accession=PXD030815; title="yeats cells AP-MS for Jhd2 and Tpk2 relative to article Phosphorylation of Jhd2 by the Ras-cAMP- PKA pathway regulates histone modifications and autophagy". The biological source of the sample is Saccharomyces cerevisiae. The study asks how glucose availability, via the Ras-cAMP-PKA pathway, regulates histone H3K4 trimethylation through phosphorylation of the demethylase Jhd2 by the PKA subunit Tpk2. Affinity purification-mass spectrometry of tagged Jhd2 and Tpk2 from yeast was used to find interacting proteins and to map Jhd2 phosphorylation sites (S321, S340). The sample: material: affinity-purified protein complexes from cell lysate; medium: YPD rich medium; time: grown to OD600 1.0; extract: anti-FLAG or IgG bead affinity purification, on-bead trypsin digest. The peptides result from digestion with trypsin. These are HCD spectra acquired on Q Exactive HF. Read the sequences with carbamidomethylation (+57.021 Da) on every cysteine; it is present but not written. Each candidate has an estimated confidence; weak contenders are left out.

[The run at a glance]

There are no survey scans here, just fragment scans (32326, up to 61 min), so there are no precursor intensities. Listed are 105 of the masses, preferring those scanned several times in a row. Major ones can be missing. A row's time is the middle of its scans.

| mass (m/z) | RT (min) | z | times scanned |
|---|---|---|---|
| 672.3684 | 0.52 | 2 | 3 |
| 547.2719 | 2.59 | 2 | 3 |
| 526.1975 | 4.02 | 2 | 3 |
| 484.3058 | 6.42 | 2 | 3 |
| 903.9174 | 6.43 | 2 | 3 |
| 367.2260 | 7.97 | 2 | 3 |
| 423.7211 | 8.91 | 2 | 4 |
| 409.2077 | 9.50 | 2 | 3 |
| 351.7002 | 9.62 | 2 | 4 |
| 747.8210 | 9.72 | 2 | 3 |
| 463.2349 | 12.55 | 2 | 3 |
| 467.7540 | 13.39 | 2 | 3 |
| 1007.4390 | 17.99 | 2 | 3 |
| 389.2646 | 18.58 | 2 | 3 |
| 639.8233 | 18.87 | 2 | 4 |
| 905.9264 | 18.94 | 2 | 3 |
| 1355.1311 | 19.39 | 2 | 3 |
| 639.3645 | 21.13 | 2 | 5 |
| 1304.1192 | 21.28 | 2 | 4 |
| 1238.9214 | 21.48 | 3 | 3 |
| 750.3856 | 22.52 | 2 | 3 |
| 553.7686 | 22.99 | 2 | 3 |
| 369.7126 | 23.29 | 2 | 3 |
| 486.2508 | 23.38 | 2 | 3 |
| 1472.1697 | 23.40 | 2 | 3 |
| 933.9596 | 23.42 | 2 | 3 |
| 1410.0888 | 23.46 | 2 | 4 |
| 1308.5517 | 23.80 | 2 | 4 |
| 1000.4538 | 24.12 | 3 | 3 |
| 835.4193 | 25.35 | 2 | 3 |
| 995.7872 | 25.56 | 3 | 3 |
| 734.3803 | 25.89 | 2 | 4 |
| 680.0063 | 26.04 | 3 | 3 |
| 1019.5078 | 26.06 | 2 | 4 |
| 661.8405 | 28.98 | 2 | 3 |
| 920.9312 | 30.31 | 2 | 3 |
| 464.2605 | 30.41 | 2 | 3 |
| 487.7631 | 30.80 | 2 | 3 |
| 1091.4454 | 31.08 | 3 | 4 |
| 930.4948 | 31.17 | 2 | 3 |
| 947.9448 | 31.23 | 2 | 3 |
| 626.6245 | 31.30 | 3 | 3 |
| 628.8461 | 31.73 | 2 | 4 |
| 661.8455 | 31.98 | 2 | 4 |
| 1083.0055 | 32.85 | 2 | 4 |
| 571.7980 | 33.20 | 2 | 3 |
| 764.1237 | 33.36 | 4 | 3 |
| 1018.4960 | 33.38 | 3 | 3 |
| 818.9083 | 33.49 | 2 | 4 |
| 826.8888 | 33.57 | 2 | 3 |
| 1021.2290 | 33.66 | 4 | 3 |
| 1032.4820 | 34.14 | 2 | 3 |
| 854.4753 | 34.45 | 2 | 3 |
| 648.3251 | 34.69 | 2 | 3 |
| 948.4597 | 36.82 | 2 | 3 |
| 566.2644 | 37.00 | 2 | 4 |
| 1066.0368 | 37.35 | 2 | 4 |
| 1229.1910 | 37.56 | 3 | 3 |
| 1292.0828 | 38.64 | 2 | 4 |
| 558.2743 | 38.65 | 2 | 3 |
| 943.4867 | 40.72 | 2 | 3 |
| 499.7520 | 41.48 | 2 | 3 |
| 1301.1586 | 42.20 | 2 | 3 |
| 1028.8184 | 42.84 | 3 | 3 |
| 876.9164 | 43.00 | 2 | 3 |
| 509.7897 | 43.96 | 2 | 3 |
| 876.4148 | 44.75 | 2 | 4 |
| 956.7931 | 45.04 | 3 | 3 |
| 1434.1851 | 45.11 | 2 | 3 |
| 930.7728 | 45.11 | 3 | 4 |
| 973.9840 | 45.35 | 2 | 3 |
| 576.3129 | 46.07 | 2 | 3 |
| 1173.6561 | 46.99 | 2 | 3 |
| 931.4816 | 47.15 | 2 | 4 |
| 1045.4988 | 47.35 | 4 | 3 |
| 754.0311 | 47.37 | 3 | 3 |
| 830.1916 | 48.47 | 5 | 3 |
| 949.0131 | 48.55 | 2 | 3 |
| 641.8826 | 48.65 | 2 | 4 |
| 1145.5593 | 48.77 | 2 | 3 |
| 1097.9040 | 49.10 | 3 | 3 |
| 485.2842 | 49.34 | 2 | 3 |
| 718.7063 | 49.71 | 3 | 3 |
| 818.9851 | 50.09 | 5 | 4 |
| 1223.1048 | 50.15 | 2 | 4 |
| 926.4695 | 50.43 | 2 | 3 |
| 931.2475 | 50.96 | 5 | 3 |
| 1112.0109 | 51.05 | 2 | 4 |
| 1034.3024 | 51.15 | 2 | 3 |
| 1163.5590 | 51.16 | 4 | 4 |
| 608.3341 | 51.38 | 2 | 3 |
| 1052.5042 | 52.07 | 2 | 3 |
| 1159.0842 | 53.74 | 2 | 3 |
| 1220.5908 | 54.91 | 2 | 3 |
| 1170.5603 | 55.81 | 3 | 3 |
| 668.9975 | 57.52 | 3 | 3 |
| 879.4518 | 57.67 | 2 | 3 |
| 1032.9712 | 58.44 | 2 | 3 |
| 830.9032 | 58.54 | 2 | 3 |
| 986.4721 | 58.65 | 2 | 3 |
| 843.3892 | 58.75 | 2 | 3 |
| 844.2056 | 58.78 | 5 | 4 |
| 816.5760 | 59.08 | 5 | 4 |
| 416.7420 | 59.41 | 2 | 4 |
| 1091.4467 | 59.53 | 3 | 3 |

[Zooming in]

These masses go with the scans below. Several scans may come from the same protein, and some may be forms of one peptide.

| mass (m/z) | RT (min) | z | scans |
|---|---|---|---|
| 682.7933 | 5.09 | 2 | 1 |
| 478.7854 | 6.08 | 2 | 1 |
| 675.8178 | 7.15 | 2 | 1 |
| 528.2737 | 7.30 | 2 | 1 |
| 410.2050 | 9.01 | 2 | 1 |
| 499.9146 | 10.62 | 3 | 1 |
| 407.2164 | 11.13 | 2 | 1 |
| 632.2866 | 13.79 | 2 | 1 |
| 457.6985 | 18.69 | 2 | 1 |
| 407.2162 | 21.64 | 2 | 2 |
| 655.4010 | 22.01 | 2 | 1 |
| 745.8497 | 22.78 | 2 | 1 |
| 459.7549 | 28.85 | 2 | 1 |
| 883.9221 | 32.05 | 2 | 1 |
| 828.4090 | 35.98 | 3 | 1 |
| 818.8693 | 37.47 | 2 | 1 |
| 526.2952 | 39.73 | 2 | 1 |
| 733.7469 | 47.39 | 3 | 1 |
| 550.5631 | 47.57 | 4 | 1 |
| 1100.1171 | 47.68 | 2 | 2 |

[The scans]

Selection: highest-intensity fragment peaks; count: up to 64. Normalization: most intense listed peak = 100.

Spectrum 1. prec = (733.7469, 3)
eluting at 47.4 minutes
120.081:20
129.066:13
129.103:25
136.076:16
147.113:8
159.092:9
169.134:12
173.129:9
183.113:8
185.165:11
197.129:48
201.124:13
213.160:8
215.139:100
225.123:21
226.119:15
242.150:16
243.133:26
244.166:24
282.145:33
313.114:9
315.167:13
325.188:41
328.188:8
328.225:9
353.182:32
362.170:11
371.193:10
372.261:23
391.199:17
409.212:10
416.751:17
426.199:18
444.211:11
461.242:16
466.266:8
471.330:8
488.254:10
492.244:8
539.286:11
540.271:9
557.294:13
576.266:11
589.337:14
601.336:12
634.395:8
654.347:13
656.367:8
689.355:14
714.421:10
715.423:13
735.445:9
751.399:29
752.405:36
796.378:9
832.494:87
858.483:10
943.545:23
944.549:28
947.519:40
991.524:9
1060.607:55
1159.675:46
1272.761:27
Putative peptide: EIGAIENSLLVLDPTYVKPK 99%
Source protein: Nuclear segregation protein BFR1 (BFR1, P38934)
Interpreted peaks:
* 147.113 = y1
* 244.166 = y2
* 372.261 = y3
* 471.330 = y4
* 634.395 = y5
* 735.445 = y6
* 832.494 = y7
* 416.751 = y7^2
* 947.519 = y8
* 1060.607 = y9
* 1159.675 = y10
* 1272.761 = y11
* 858.483 = y15^2
* 243.133 = b2
* 371.193 = b4
* 129.103 = y1-H2O
* 225.123 = b2-H2O
* 282.145 = b3-H2O
* 353.182 = b4-H2O
* 466.266 = b5-H2O
* 796.378 = b8-H2O
* 215.139 = a2
* 129.066 = int GA
* 173.129 = int SL-CO
* 183.113 = int SL-H2O
* 185.165 = int LV-CO
* 201.124 = int SL
* 213.160 = int LV
* 242.150 = int IGA
* 315.167 = int NSL
* 328.188 = int VLD
* 362.170 = int PTY
* 444.211 = int IENS
* 461.242 = int PTYV
* 589.337 = int PTYVK
* 136.076 = immonium Y

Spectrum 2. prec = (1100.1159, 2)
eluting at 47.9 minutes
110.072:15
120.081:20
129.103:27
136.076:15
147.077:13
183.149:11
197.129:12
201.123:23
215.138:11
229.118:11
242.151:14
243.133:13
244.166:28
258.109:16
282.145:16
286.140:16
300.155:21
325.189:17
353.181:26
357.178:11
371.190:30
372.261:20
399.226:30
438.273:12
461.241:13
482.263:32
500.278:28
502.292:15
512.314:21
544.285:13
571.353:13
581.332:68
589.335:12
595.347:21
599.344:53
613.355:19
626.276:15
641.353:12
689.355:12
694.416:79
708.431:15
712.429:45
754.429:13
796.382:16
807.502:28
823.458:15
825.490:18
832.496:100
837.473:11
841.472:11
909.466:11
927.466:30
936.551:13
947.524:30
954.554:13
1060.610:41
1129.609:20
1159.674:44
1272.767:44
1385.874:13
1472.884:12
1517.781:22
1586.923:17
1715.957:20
Same neutral mass as scan 1, at another charge. Shared peaks include that scan's b4, y2, y3, y7, y8, y9, y10 and y11.
Putative peptide: EIGAIENSLLVLDPTYVKPK 99%
Source protein: Nuclear segregation protein BFR1 (BFR1, P38934)
Interpreted peaks:
* 244.166 = y2
* 372.261 = y3
* 832.496 = y7
* 947.524 = y8
* 1060.610 = y9
* 1159.674 = y10
* 1272.767 = y11
* 1472.884 = y13
* 1586.923 = y14
* 1715.957 = y15
* 243.133 = b2
* 300.155 = b3
* 371.190 = b4
* 927.466 = b9
* 129.103 = y1-H2O
* 282.145 = b3-H2O
* 353.181 = b4-H2O
* 796.382 = b8-H2O
* 909.466 = b9-H2O
* 215.138 = a2
* 242.151 = int IGA
* 357.178 = int IEN
* 461.241 = int PTYV
* 589.335 = int PTYVK
* 136.076 = immonium Y

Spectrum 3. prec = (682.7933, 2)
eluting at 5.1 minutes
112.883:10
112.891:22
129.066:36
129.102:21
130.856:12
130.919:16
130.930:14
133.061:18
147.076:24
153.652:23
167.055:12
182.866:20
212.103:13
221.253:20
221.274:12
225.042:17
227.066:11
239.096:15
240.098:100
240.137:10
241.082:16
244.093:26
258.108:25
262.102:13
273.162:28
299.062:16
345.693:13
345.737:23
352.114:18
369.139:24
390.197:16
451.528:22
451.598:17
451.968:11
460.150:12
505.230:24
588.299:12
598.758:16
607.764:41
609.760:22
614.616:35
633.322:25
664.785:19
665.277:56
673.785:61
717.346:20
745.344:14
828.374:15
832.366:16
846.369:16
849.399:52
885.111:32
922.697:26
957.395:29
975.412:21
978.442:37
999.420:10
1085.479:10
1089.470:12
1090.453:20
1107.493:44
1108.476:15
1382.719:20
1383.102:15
Putative peptide: EQEESEKDKEN 99%
Source protein: Nuclear segregation protein BFR1 (BFR1, P38934)
Interpreted peaks:
* 133.061 = y1
* 262.102 = y2
* 390.197 = y3
* 505.230 = y4
* 633.322 = y5
* 849.399 = y7
* 978.442 = y8
* 1107.493 = y9
* 258.108 = b2
* 244.093 = y2-H2O
* 745.344 = y6-NH3
* 832.366 = y7-NH3
* 1089.470 = y9-H2O
* 1090.453 = y9-NH3
* 609.760 = y10-NH3^2
* 240.098 = b2-H2O
* 241.082 = b2-NH3
* 369.139 = b3-H2O
* 957.395 = b8-H2O
* 1085.479 = b9-H2O
* 607.764 = b10-H2O^2
* 673.785 = parent-H2O^2

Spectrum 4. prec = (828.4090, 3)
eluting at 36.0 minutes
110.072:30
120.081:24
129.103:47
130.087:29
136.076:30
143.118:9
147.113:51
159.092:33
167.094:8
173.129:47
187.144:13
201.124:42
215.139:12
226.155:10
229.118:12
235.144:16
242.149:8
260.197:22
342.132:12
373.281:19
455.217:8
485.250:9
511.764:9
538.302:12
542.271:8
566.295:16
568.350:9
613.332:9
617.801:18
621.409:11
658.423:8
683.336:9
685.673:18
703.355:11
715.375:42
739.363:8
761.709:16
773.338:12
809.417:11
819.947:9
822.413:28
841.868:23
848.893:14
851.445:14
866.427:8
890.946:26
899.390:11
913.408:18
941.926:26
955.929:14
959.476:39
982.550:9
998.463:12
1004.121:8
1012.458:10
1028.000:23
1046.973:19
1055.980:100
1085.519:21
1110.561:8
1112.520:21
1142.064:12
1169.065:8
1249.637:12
Putative peptide: SLLDHHYRPDMTTEEGLDLLK 99%
Source protein: Proteasome subunit beta type-4 (PRE1, P22141)
Interpreted peaks:
* 147.113 = y1
* 260.197 = y2
* 373.281 = y3
* 187.144 = y3^2
* 1249.637 = y11
* 809.417 = y14^2
* 890.946 = y15^2
* 959.476 = y16^2
* 1028.000 = y17^2
* 1085.519 = y18^2
* 1142.064 = y19^2
* 761.709 = y19^3
* 201.124 = b2
* 566.295 = b5
* 703.355 = b6
* 511.764 = b8^2
* 617.801 = b10^2
* 848.893 = b14^2
* 913.408 = b15^2
* 941.926 = b16^2
* 998.463 = b17^2
* 1055.980 = b18^2
* 1112.520 = b19^2
* 1169.065 = b20^2
* 129.103 = y1-H2O
* 130.087 = y1-NH3
* 1046.973 = b18-H2O^2
* 173.129 = a2
* 538.302 = a5
* 822.413 = parent-H2O^3
* 229.118 = int LD
* 110.072 = immonium H
* 136.076 = immonium Y

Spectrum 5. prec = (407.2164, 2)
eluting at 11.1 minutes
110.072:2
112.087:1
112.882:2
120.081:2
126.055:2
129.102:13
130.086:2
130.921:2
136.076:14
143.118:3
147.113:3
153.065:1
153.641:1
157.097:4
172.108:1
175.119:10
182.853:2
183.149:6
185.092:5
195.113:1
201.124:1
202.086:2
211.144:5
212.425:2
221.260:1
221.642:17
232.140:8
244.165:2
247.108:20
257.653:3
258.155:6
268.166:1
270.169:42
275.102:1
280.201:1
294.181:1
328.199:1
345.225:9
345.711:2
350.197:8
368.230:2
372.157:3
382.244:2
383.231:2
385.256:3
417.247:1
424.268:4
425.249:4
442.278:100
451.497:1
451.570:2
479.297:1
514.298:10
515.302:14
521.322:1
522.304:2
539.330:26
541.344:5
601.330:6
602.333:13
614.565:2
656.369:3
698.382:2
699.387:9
Putative peptide: [Gln->pyro-Glu]-QYPPVAR 90%
Source protein: Axial budding pattern protein 2 (AXL2, P38928)
Interpreted peaks:
* 175.119 = y1
* 345.225 = y3
* 442.278 = y4
* 221.642 = y4^2
* 539.330 = y5
* 270.169 = y5^2
* 275.102 = b2
* 372.157 = b3
* 328.199 = y3-NH3
* 424.268 = y4-H2O
* 425.249 = y4-NH3
* 522.304 = y5-NH3
* 247.108 = a2
* 195.113 = int PP
* 268.166 = int PVA
* 294.181 = int PPV
* 112.087 = immonium R-NH3
* 136.076 = immonium Y

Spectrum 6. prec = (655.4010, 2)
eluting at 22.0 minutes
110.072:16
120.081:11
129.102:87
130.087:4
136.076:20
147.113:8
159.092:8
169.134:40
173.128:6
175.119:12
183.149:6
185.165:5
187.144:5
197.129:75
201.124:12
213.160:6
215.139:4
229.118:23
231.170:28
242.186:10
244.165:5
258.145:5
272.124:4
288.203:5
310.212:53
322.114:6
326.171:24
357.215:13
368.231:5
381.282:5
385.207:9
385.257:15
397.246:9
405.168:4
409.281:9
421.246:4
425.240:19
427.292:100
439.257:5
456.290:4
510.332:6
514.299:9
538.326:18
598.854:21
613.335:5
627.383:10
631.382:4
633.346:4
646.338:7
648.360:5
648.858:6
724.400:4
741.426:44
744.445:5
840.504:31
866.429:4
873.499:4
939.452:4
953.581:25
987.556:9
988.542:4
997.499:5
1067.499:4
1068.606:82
Putative peptide: IKDLVNIEPIR 90%
Source protein: Nuclear segregation protein BFR1 (BFR1, P38934)
Interpreted peaks:
* 175.119 = y1
* 288.203 = y2
* 385.257 = y3
* 514.299 = y4
* 627.383 = y5
* 741.426 = y6
* 953.581 = y8
* 1068.606 = y9
* 598.854 = y10^2
* 242.186 = b2
* 357.215 = b3
* 368.231 = y3-NH3
* 724.400 = y6-NH3

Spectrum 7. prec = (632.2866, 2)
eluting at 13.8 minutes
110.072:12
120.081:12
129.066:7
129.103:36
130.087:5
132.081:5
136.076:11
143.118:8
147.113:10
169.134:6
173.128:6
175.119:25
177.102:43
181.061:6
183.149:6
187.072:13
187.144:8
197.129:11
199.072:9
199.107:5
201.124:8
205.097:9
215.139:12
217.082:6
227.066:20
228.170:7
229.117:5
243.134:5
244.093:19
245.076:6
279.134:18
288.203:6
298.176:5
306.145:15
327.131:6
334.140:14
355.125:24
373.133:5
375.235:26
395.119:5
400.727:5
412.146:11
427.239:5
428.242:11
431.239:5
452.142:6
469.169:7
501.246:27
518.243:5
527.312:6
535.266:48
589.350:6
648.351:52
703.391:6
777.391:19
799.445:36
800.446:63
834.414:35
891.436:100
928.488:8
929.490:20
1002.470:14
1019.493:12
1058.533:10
Putative peptide: EDQGGELCSLR 99%
Source protein: Histidine--tRNA ligase, mitochondrial (HTS1, P07263)
Interpreted peaks:
* 175.119 = y1
* 288.203 = y2
* 375.235 = y3
* 535.266 = y4
* 648.351 = y5
* 777.391 = y6
* 834.414 = y7
* 891.436 = y8
* 1019.493 = y9
* 245.076 = b2
* 373.133 = b3
* 518.243 = y4-NH3
* 1002.470 = y9-NH3
* 501.246 = y9-H2O^2
* 227.066 = b2-H2O
* 355.125 = b3-H2O
* 412.146 = b4-H2O
* 469.169 = b5-H2O
* 217.082 = a2
* 173.128 = int SL-CO
* 187.072 = int GE
* 201.124 = int SL
* 215.139 = int EL-CO
* 243.134 = int EL
* 244.093 = int DQ

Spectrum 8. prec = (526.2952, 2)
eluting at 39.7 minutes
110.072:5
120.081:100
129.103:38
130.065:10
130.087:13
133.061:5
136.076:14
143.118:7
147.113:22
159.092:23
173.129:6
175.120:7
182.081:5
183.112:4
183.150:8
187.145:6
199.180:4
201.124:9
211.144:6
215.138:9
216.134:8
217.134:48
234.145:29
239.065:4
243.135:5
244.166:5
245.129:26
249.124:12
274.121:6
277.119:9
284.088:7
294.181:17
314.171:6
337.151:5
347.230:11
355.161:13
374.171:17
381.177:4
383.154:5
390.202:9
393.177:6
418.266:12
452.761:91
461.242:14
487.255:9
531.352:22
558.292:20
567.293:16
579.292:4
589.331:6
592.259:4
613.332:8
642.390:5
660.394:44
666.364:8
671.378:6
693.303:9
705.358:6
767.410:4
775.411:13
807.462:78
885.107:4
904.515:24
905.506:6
Putative peptide: FPFELAISK 99%
Source protein: Actin-related protein 2/3 complex subunit 2 (ARC35, P53731)
Interpreted peaks:
* 147.113 = y1
* 234.145 = y2
* 347.230 = y3
* 418.266 = y4
* 531.352 = y5
* 660.394 = y6
* 807.462 = y7
* 904.515 = y8
* 452.761 = y8^2
* 245.129 = b2
* 705.358 = b6
* 129.103 = y1-H2O
* 130.087 = y1-NH3
* 216.134 = y2-H2O
* 201.124 = y4-NH3^2
* 217.134 = a2
* 215.138 = int EL-CO
* 243.135 = int EL
* 249.124 = int FE-CO
* 277.119 = int FE
* 314.171 = int ELA
* 374.171 = int PFE
* 390.202 = int FEL
* 461.242 = int FELA
* 487.255 = int PFEL
* 558.292 = int PFELA
* 671.378 = int PFELAI
* 120.081 = immonium F

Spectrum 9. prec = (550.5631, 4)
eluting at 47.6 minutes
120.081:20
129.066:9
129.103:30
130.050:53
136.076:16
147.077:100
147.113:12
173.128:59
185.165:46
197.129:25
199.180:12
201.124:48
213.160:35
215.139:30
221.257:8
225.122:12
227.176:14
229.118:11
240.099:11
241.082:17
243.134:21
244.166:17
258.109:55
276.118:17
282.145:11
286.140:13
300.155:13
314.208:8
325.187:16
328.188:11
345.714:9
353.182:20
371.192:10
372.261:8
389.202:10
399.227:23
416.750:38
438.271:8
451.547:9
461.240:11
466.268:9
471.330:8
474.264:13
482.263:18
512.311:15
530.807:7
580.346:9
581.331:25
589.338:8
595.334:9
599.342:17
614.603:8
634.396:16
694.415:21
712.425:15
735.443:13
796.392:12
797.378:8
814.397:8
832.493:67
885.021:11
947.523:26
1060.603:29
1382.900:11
Same neutral mass as scan 1, in a different charge state and at about the same time. Recurring here: that scan's y3, y4, y5, y6, y7, y7^2, y8 and y9.
Putative peptide: EIGAIENSLLVLDPTYVKPK 99%
Source protein: Nuclear segregation protein BFR1 (BFR1, P38934)
Interpreted peaks:
* 147.113 = y1
* 244.166 = y2
* 372.261 = y3
* 471.330 = y4
* 634.396 = y5
* 735.443 = y6
* 832.493 = y7
* 416.750 = y7^2
* 947.523 = y8
* 474.264 = y8^2
* 1060.603 = y9
* 530.807 = y9^2
* 580.346 = y10^2
* 243.134 = b2
* 300.155 = b3
* 371.192 = b4
* 814.397 = b8
* 129.103 = y1-H2O
* 225.122 = b2-H2O
* 282.145 = b3-H2O
* 353.182 = b4-H2O
* 466.268 = b5-H2O
* 796.392 = b8-H2O
* 797.378 = b8-NH3
* 215.139 = a2
* 314.208 = int SLL
* 328.188 = int VLD
* 461.240 = int PTYV
* 589.338 = int PTYVK
* 136.076 = immonium Y

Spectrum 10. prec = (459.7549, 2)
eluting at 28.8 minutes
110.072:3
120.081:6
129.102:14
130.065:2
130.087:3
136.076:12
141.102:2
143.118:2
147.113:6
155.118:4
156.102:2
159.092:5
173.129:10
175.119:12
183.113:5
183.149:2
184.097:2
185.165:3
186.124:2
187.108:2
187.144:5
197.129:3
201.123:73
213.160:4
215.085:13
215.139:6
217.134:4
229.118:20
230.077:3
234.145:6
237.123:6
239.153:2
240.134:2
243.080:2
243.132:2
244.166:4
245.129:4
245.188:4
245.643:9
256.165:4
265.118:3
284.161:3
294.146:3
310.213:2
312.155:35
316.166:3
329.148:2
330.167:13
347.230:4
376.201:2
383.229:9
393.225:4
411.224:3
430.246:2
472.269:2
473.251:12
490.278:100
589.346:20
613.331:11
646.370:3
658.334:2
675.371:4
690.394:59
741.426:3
Putative peptide: DLTVPFAR 99%
Source protein: Histidine--tRNA ligase, mitochondrial (HTS1, P07263)
Interpreted peaks:
* 175.119 = y1
* 393.225 = y3
* 490.278 = y4
* 245.643 = y4^2
* 589.346 = y5
* 690.394 = y6
* 229.118 = b2
* 330.167 = b3
* 376.201 = y3-NH3
* 472.269 = y4-H2O
* 473.251 = y4-NH3
* 312.155 = b3-H2O
* 411.224 = b4-H2O
* 201.123 = a2
* 187.144 = int LT-CO
* 197.129 = int VP
* 215.139 = int LT
* 217.134 = int PF-CO
* 245.129 = int PF
* 316.166 = int PFA
* 120.081 = immonium F

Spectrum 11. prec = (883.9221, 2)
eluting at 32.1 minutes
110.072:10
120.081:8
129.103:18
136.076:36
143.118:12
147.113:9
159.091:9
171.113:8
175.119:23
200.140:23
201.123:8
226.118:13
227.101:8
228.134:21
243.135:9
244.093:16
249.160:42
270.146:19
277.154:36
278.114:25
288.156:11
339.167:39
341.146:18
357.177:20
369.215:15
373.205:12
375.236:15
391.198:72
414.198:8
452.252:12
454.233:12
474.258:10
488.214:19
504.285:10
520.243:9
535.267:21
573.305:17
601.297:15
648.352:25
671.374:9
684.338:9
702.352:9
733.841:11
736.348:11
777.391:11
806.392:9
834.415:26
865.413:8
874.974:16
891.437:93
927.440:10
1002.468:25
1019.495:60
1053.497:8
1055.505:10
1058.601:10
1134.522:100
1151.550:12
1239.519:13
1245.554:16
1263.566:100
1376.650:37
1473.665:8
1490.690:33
Against scan 7, this peptide measures about 503.27 Da heavier. Recurring here: that scan's y1, y3, y4, y5, y6, y7, y8 and y9.
Putative peptide: IYNLEDQGGELCSLR 99%
Source protein: Histidine--tRNA ligase, mitochondrial (HTS1, P07263)
Interpreted peaks:
* 175.119 = y1
* 375.236 = y3
* 535.267 = y4
* 648.352 = y5
* 777.391 = y6
* 834.415 = y7
* 891.437 = y8
* 1019.495 = y9
* 1134.522 = y10
* 1263.566 = y11
* 1376.650 = y12
* 1490.690 = y13
* 277.154 = b2
* 391.198 = b3
* 504.285 = b4
* 1002.468 = y9-NH3
* 1245.554 = y11-H2O
* 1473.665 = y13-NH3
* 249.160 = a2
* 200.140 = int NL-CO
* 201.123 = int SL
* 228.134 = int NL
* 243.135 = int LE
* 244.093 = int DQ
* 278.114 = int YN
* 339.167 = int NLE-H2O
* 357.177 = int NLE
* 520.243 = int YNLE
* 136.076 = immonium Y

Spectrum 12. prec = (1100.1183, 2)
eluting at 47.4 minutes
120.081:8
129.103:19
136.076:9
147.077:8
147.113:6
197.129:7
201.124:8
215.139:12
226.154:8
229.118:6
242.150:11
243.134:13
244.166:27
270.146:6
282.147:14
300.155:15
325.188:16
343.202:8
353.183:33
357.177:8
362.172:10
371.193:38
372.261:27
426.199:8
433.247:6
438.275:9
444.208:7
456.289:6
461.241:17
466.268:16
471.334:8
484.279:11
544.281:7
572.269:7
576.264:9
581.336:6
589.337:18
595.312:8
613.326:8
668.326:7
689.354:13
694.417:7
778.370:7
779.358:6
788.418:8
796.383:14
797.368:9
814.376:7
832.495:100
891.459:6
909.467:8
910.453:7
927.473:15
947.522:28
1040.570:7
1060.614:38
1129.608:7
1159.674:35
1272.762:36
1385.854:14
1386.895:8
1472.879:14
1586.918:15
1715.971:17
Same neutral mass as scan 9, at another charge and at about the same time. Recurring here: that scan's b4, y1, y2, y3, y4, y7, y8 and y9.
Putative peptide: EIGAIENSLLVLDPTYVKPK 99%
Source protein: Nuclear segregation protein BFR1 (BFR1, P38934)
Interpreted peaks:
* 147.113 = y1
* 244.166 = y2
* 372.261 = y3
* 471.334 = y4
* 832.495 = y7
* 947.522 = y8
* 1060.614 = y9
* 1159.674 = y10
* 1272.762 = y11
* 1385.854 = y12
* 1472.879 = y13
* 1586.918 = y14
* 1715.971 = y15
* 243.134 = b2
* 300.155 = b3
* 371.193 = b4
* 484.279 = b5
* 613.326 = b6
* 927.473 = b9
* 1040.570 = b10
* 129.103 = y1-H2O
* 226.154 = y2-H2O
* 282.147 = b3-H2O
* 353.183 = b4-H2O
* 466.268 = b5-H2O
* 595.312 = b6-H2O
* 796.383 = b8-H2O
* 797.368 = b8-NH3
* 909.467 = b9-H2O
* 910.453 = b9-NH3
* 215.139 = a2
* 201.124 = int SL
* 229.118 = int LD
* 242.150 = int IGA
* 357.177 = int IEN
* 362.172 = int PTY
* 444.208 = int IENS
* 461.241 = int PTYV
* 589.337 = int PTYVK
* 136.076 = immonium Y

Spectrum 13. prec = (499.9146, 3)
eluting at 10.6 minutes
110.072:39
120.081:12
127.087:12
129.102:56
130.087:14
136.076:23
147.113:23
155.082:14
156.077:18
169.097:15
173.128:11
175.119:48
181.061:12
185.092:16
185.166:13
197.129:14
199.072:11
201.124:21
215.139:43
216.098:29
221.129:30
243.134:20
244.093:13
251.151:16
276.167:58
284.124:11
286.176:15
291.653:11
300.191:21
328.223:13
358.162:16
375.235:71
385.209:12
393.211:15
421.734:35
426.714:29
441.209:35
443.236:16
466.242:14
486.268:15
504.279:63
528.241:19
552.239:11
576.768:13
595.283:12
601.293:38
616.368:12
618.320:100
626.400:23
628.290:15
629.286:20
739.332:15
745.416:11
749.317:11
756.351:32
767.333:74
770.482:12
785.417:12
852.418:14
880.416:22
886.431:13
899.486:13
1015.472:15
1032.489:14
Putative peptide: SQIHEDGLNEVTR 99%
Source protein: Histidine--tRNA ligase, mitochondrial (HTS1, P07263)
Interpreted peaks:
* 175.119 = y1
* 276.167 = y2
* 375.235 = y3
* 504.279 = y4
* 618.320 = y5
* 1032.489 = y9
* 216.098 = b2
* 466.242 = b4
* 595.283 = b5
* 767.333 = b7
* 880.416 = b8
* 486.268 = y4-H2O
* 601.293 = y5-NH3
* 886.431 = y8-NH3
* 1015.472 = y9-NH3
* 576.768 = y10-NH3^2
* 199.072 = b2-NH3
* 749.317 = b7-H2O
* 739.332 = a7
* 852.418 = a8
* 173.128 = int VT-CO
* 201.124 = int VT
* 244.093 = int NE
* 251.151 = int IH
* 110.072 = immonium H

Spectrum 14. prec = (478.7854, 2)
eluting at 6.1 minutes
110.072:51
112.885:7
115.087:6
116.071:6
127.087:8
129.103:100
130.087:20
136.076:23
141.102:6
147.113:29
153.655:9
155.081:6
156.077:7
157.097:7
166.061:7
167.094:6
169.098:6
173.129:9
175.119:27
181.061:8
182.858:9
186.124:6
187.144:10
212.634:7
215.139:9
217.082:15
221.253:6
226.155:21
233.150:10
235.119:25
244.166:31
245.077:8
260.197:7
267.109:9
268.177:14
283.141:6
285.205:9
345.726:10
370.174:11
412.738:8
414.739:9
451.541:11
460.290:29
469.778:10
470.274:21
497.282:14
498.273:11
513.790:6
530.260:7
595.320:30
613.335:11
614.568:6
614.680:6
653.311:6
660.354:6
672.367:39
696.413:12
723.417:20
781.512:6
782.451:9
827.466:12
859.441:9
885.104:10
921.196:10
Putative peptide: KRPDVSVR 95%
Source protein: Nuclear segregation protein BFR1 (BFR1, P38934)
Interpreted peaks:
* 175.119 = y1
* 460.290 = y4
* 672.367 = y6
* 414.739 = y7^2
* 285.205 = b2
* 497.282 = b4
* 782.451 = b7
* 268.177 = b2-NH3
* 469.778 = parent-H2O^2
* 470.274 = parent-NH3^2

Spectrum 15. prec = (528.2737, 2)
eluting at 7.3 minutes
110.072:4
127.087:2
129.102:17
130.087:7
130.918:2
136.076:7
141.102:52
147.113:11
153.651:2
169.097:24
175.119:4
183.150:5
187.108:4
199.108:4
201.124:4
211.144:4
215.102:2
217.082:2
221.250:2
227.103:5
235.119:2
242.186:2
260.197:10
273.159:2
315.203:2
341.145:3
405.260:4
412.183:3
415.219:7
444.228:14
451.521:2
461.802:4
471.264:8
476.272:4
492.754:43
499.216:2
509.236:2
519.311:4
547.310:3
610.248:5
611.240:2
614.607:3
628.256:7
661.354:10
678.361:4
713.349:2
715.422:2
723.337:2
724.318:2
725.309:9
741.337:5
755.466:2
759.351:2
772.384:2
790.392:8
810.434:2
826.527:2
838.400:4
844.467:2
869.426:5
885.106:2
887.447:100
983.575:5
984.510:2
Putative peptide: APPENASELK 99%
Source protein: Histidine--tRNA ligase, mitochondrial (HTS1, P07263)
Interpreted peaks:
* 147.113 = y1
* 260.197 = y2
* 476.272 = y4
* 547.310 = y5
* 661.354 = y6
* 790.392 = y7
* 887.447 = y8
* 444.228 = y8^2
* 492.754 = y9^2
* 169.097 = b2
* 509.236 = b5
* 129.102 = y1-H2O
* 130.087 = y1-NH3
* 242.186 = y2-H2O
* 772.384 = y7-H2O
* 141.102 = a2
* 199.108 = int PE-CO
* 217.082 = int SE
* 227.103 = int PE
* 341.145 = int PEN
* 412.183 = int PENA
* 499.216 = int PENAS
* 628.256 = int PENASE

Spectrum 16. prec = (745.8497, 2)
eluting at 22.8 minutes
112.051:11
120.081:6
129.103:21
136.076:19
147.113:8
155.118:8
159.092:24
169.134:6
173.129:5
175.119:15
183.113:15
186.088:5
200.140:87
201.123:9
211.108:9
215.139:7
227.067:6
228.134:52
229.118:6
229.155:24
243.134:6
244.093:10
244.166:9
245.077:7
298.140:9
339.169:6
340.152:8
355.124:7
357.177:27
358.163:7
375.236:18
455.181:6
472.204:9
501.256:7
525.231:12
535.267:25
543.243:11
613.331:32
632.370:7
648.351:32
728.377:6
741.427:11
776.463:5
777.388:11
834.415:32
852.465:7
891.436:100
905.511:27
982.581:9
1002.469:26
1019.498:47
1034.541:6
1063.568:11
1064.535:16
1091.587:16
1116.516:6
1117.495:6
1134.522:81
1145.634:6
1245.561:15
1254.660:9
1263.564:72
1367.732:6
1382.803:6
Against scan 7, the neutral mass is about 227.13 Da heavier. The peaks in common include that scan's y1, y3, y4, y5, y6, y7, y8 and y9. Shifted by that mass: that scan's b2 to 472.204 (b4 here).
Putative peptide: NLEDQGGELCSLR 99%
Source protein: Histidine--tRNA ligase, mitochondrial (HTS1, P07263)
Interpreted peaks:
* 175.119 = y1
* 375.236 = y3
* 535.267 = y4
* 648.351 = y5
* 777.388 = y6
* 834.415 = y7
* 891.436 = y8
* 1019.498 = y9
* 1134.522 = y10
* 1263.564 = y11
* 228.134 = b2
* 357.177 = b3
* 472.204 = b4
* 1002.469 = y9-NH3
* 1116.516 = y10-H2O
* 1117.495 = y10-NH3
* 1245.561 = y11-H2O
* 211.108 = b2-NH3
* 339.169 = b3-H2O
* 340.152 = b3-NH3
* 455.181 = b4-NH3
* 200.140 = a2
* 173.129 = int SL-CO
* 183.113 = int SL-H2O
* 186.088 = int QG
* 201.123 = int SL
* 215.139 = int LE-CO
* 227.067 = int ED-H2O
* 243.134 = int LE
* 244.093 = int DQ
* 245.077 = int ED
* 358.163 = int LED

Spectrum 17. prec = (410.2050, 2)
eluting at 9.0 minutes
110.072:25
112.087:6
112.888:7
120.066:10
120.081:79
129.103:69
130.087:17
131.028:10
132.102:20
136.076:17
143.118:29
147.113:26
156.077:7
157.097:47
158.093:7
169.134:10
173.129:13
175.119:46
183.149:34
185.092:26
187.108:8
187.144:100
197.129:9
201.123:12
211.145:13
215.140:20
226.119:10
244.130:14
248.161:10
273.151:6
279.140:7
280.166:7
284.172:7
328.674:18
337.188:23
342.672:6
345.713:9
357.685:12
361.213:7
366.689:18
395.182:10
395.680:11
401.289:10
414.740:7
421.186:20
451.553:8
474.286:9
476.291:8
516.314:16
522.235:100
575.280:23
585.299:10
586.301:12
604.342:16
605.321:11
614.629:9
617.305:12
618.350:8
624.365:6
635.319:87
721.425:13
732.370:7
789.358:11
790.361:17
Putative peptide: SPLTMDR 99%
Source protein: Actin-related protein 2/3 complex subunit 2 (ARC35, P53731)
Interpreted peaks:
* 175.119 = y1
* 421.186 = y3
* 522.235 = y4
* 635.319 = y5
* 732.370 = y6
* 366.689 = y6^2
* 185.092 = b2
* 158.093 = y1-NH3
* 617.305 = y5-H2O
* 357.685 = y6-H2O^2
* 280.166 = b3-H2O
* 157.097 = a2
* 112.087 = immonium R-NH3

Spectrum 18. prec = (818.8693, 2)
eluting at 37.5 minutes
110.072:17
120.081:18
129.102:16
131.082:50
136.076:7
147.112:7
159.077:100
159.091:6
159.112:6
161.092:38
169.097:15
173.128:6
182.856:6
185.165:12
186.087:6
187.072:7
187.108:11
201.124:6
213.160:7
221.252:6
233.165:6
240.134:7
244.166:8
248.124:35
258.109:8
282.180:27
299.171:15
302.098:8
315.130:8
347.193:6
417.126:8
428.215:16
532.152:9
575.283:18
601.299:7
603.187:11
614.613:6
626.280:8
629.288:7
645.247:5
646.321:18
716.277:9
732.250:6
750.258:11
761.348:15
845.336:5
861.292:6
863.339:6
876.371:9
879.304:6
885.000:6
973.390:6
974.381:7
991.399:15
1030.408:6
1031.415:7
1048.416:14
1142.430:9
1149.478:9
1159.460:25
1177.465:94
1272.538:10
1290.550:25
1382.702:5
Putative peptide: LGQEFADDDGELVSAA 99%
Source protein: Histidine--tRNA ligase, mitochondrial (HTS1, P07263)
Interpreted peaks:
* 161.092 = y2
* 248.124 = y3
* 347.193 = y4
* 299.171 = b3
* 428.215 = b4
* 575.283 = b5
* 646.321 = b6
* 761.348 = b7
* 876.371 = b8
* 991.399 = b9
* 1048.416 = b10
* 1177.465 = b11
* 1290.550 = b12
* 629.288 = b6-NH3
* 973.390 = b9-H2O
* 974.381 = b9-NH3
* 1030.408 = b10-H2O
* 1159.460 = b11-H2O
* 1272.538 = b12-H2O
* 1149.478 = a11
* 131.082 = int SA-CO
* 159.077 = int SA
* 159.112 = int VS-CO
* 169.097 = int VS-H2O
* 185.165 = int LV-CO
* 186.087 = int GQ
* 187.072 = int AD
* 187.108 = int VS
* 213.160 = int LV
* 258.109 = int QE
* 302.098 = int ADD
* 315.130 = int GQE
* 417.126 = int ADDD
* 120.081 = immonium F
* 1031.415 = b10-H2O 13C

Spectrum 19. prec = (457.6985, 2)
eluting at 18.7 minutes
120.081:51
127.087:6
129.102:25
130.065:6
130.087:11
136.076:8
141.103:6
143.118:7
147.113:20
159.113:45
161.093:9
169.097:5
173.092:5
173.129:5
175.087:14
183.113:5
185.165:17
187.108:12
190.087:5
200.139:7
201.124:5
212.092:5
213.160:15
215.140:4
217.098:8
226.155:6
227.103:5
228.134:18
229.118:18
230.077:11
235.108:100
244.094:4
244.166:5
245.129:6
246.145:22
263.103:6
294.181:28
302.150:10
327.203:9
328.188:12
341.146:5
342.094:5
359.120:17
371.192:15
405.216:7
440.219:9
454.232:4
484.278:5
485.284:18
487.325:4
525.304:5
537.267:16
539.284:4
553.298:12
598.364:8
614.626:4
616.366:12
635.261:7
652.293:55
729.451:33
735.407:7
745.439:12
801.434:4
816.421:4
Putative peptide: DFDNEFK 90%
Source protein: Nuclear segregation protein BFR1 (BFR1, P38934)
Interpreted peaks:
* 147.113 = y1
* 294.181 = y2
* 537.267 = y4
* 652.293 = y5
* 263.103 = b2
* 129.102 = y1-H2O
* 130.087 = y1-NH3
* 405.216 = y3-H2O
* 635.261 = y5-NH3
* 235.108 = a2
* 359.120 = int DNE
* 120.081 = immonium F

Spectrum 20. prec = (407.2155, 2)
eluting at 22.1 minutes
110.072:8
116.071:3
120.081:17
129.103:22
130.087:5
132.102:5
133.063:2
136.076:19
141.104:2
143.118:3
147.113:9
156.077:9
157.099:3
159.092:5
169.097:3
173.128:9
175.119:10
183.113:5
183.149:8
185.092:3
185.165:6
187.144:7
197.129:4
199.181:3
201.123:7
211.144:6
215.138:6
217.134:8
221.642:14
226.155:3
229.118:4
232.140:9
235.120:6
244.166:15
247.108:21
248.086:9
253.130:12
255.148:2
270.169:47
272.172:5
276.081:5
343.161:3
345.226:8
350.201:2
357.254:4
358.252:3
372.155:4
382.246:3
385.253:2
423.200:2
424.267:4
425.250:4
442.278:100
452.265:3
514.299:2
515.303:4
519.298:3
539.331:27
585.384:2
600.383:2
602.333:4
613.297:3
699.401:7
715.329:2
The same precursor as scan 5, but 11 min later. Shared peaks include scan 5's b3, y1, y3, y4, y4^2, y5 and y5^2.
Putative peptide: [Gln->pyro-Glu]-QYPPVAR 90%
Source protein: Axial budding pattern protein 2 (AXL2, P38928)
Interpreted peaks:
* 175.119 = y1
* 345.226 = y3
* 442.278 = y4
* 221.642 = y4^2
* 539.331 = y5
* 270.169 = y5^2
* 372.155 = b3
* 424.267 = y4-H2O
* 425.250 = y4-NH3
* 247.108 = a2
* 197.129 = int PV
* 136.076 = immonium Y

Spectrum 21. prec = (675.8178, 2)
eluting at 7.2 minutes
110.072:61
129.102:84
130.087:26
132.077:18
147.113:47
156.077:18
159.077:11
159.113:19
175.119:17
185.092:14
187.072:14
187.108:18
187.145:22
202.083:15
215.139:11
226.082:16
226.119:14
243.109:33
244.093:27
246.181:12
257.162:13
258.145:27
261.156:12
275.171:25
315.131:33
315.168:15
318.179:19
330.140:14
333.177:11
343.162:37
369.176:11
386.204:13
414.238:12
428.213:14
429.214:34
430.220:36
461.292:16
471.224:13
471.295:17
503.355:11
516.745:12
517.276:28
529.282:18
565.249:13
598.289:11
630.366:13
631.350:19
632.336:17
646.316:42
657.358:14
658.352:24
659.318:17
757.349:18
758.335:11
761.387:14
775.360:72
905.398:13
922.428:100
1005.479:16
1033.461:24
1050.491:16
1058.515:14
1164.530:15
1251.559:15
Putative peptide: VSNQFEENQQK 99%
Source protein: Nuclear segregation protein BFR1 (BFR1, P38934)
Interpreted peaks:
* 147.113 = y1
* 275.171 = y2
* 517.276 = y4
* 646.316 = y5
* 775.360 = y6
* 922.428 = y7
* 1050.491 = y8
* 1164.530 = y9
* 1251.559 = y10
* 187.108 = b2
* 429.214 = b4
* 129.102 = y1-H2O
* 130.087 = y1-NH3
* 257.162 = y2-H2O
* 258.145 = y2-NH3
* 386.204 = y3-NH3
* 757.349 = y6-H2O
* 758.335 = y6-NH3
* 905.398 = y7-NH3
* 1033.461 = y8-NH3
* 516.745 = y8-H2O^2
* 159.113 = a2
* 330.140 = int SNQ

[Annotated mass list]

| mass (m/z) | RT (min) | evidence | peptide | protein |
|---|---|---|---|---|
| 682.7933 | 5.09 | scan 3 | EQEESEKDKEN | BFR1 |
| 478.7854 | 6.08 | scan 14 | KRPDVSVR | BFR1 |
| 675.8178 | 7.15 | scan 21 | VSNQFEENQQK | BFR1 |
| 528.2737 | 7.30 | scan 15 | APPENASELK | HTS1 |
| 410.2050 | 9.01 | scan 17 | SPLTMDR | ARC35 |
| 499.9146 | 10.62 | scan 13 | SQIHEDGLNEVTR | HTS1 |
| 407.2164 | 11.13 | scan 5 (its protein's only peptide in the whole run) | [Gln->pyro-Glu]-QYPPVAR | AXL2 (rests on one peptide) |
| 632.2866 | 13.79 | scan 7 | EDQGGELCSLR | HTS1 |
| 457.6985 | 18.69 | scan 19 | DFDNEFK | BFR1 |
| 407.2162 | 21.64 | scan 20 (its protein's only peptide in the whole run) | [Gln->pyro-Glu]-QYPPVAR | AXL2 (rests on one peptide) |
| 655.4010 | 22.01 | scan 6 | IKDLVNIEPIR | BFR1 |
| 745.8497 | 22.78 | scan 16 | NLEDQGGELCSLR | HTS1 |
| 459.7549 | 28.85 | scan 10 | DLTVPFAR | HTS1 |
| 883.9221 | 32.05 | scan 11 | IYNLEDQGGELCSLR | HTS1 |
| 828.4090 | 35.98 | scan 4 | SLLDHHYRPDMTTEEGLDLLK | PRE1 |
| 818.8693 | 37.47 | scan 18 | LGQEFADDDGELVSAA | HTS1 |
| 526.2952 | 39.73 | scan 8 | FPFELAISK | ARC35 |
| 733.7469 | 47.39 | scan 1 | EIGAIENSLLVLDPTYVKPK | BFR1 |
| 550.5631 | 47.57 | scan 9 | EIGAIENSLLVLDPTYVKPK | BFR1 |
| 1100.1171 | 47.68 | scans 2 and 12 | EIGAIENSLLVLDPTYVKPK | BFR1 |

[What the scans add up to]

- Scans 1, 2, 3, 6, 9, 12, 14, 19 and 21: 6 peptides of Nuclear segregation protein BFR1 (BFR1, P38934). These scans cover residues 9-16, 147-157, 182-192, 234-240, 288-307 and 460-470 of its 470 residues.
- Scans 7, 10, 11, 13, 15, 16 and 18: 7 peptides of Histidine--tRNA ligase, mitochondrial (HTS1, P07263). These scans cover residues 113-127, 129-136, 344-353, 503-518 and 529-541 of its 546 residues.
- Scans 8 and 17: 2 peptides of Actin-related protein 2/3 complex subunit 2 (ARC35, P53731). These scans cover residues 26-32 and 130-138 of its 342 residues.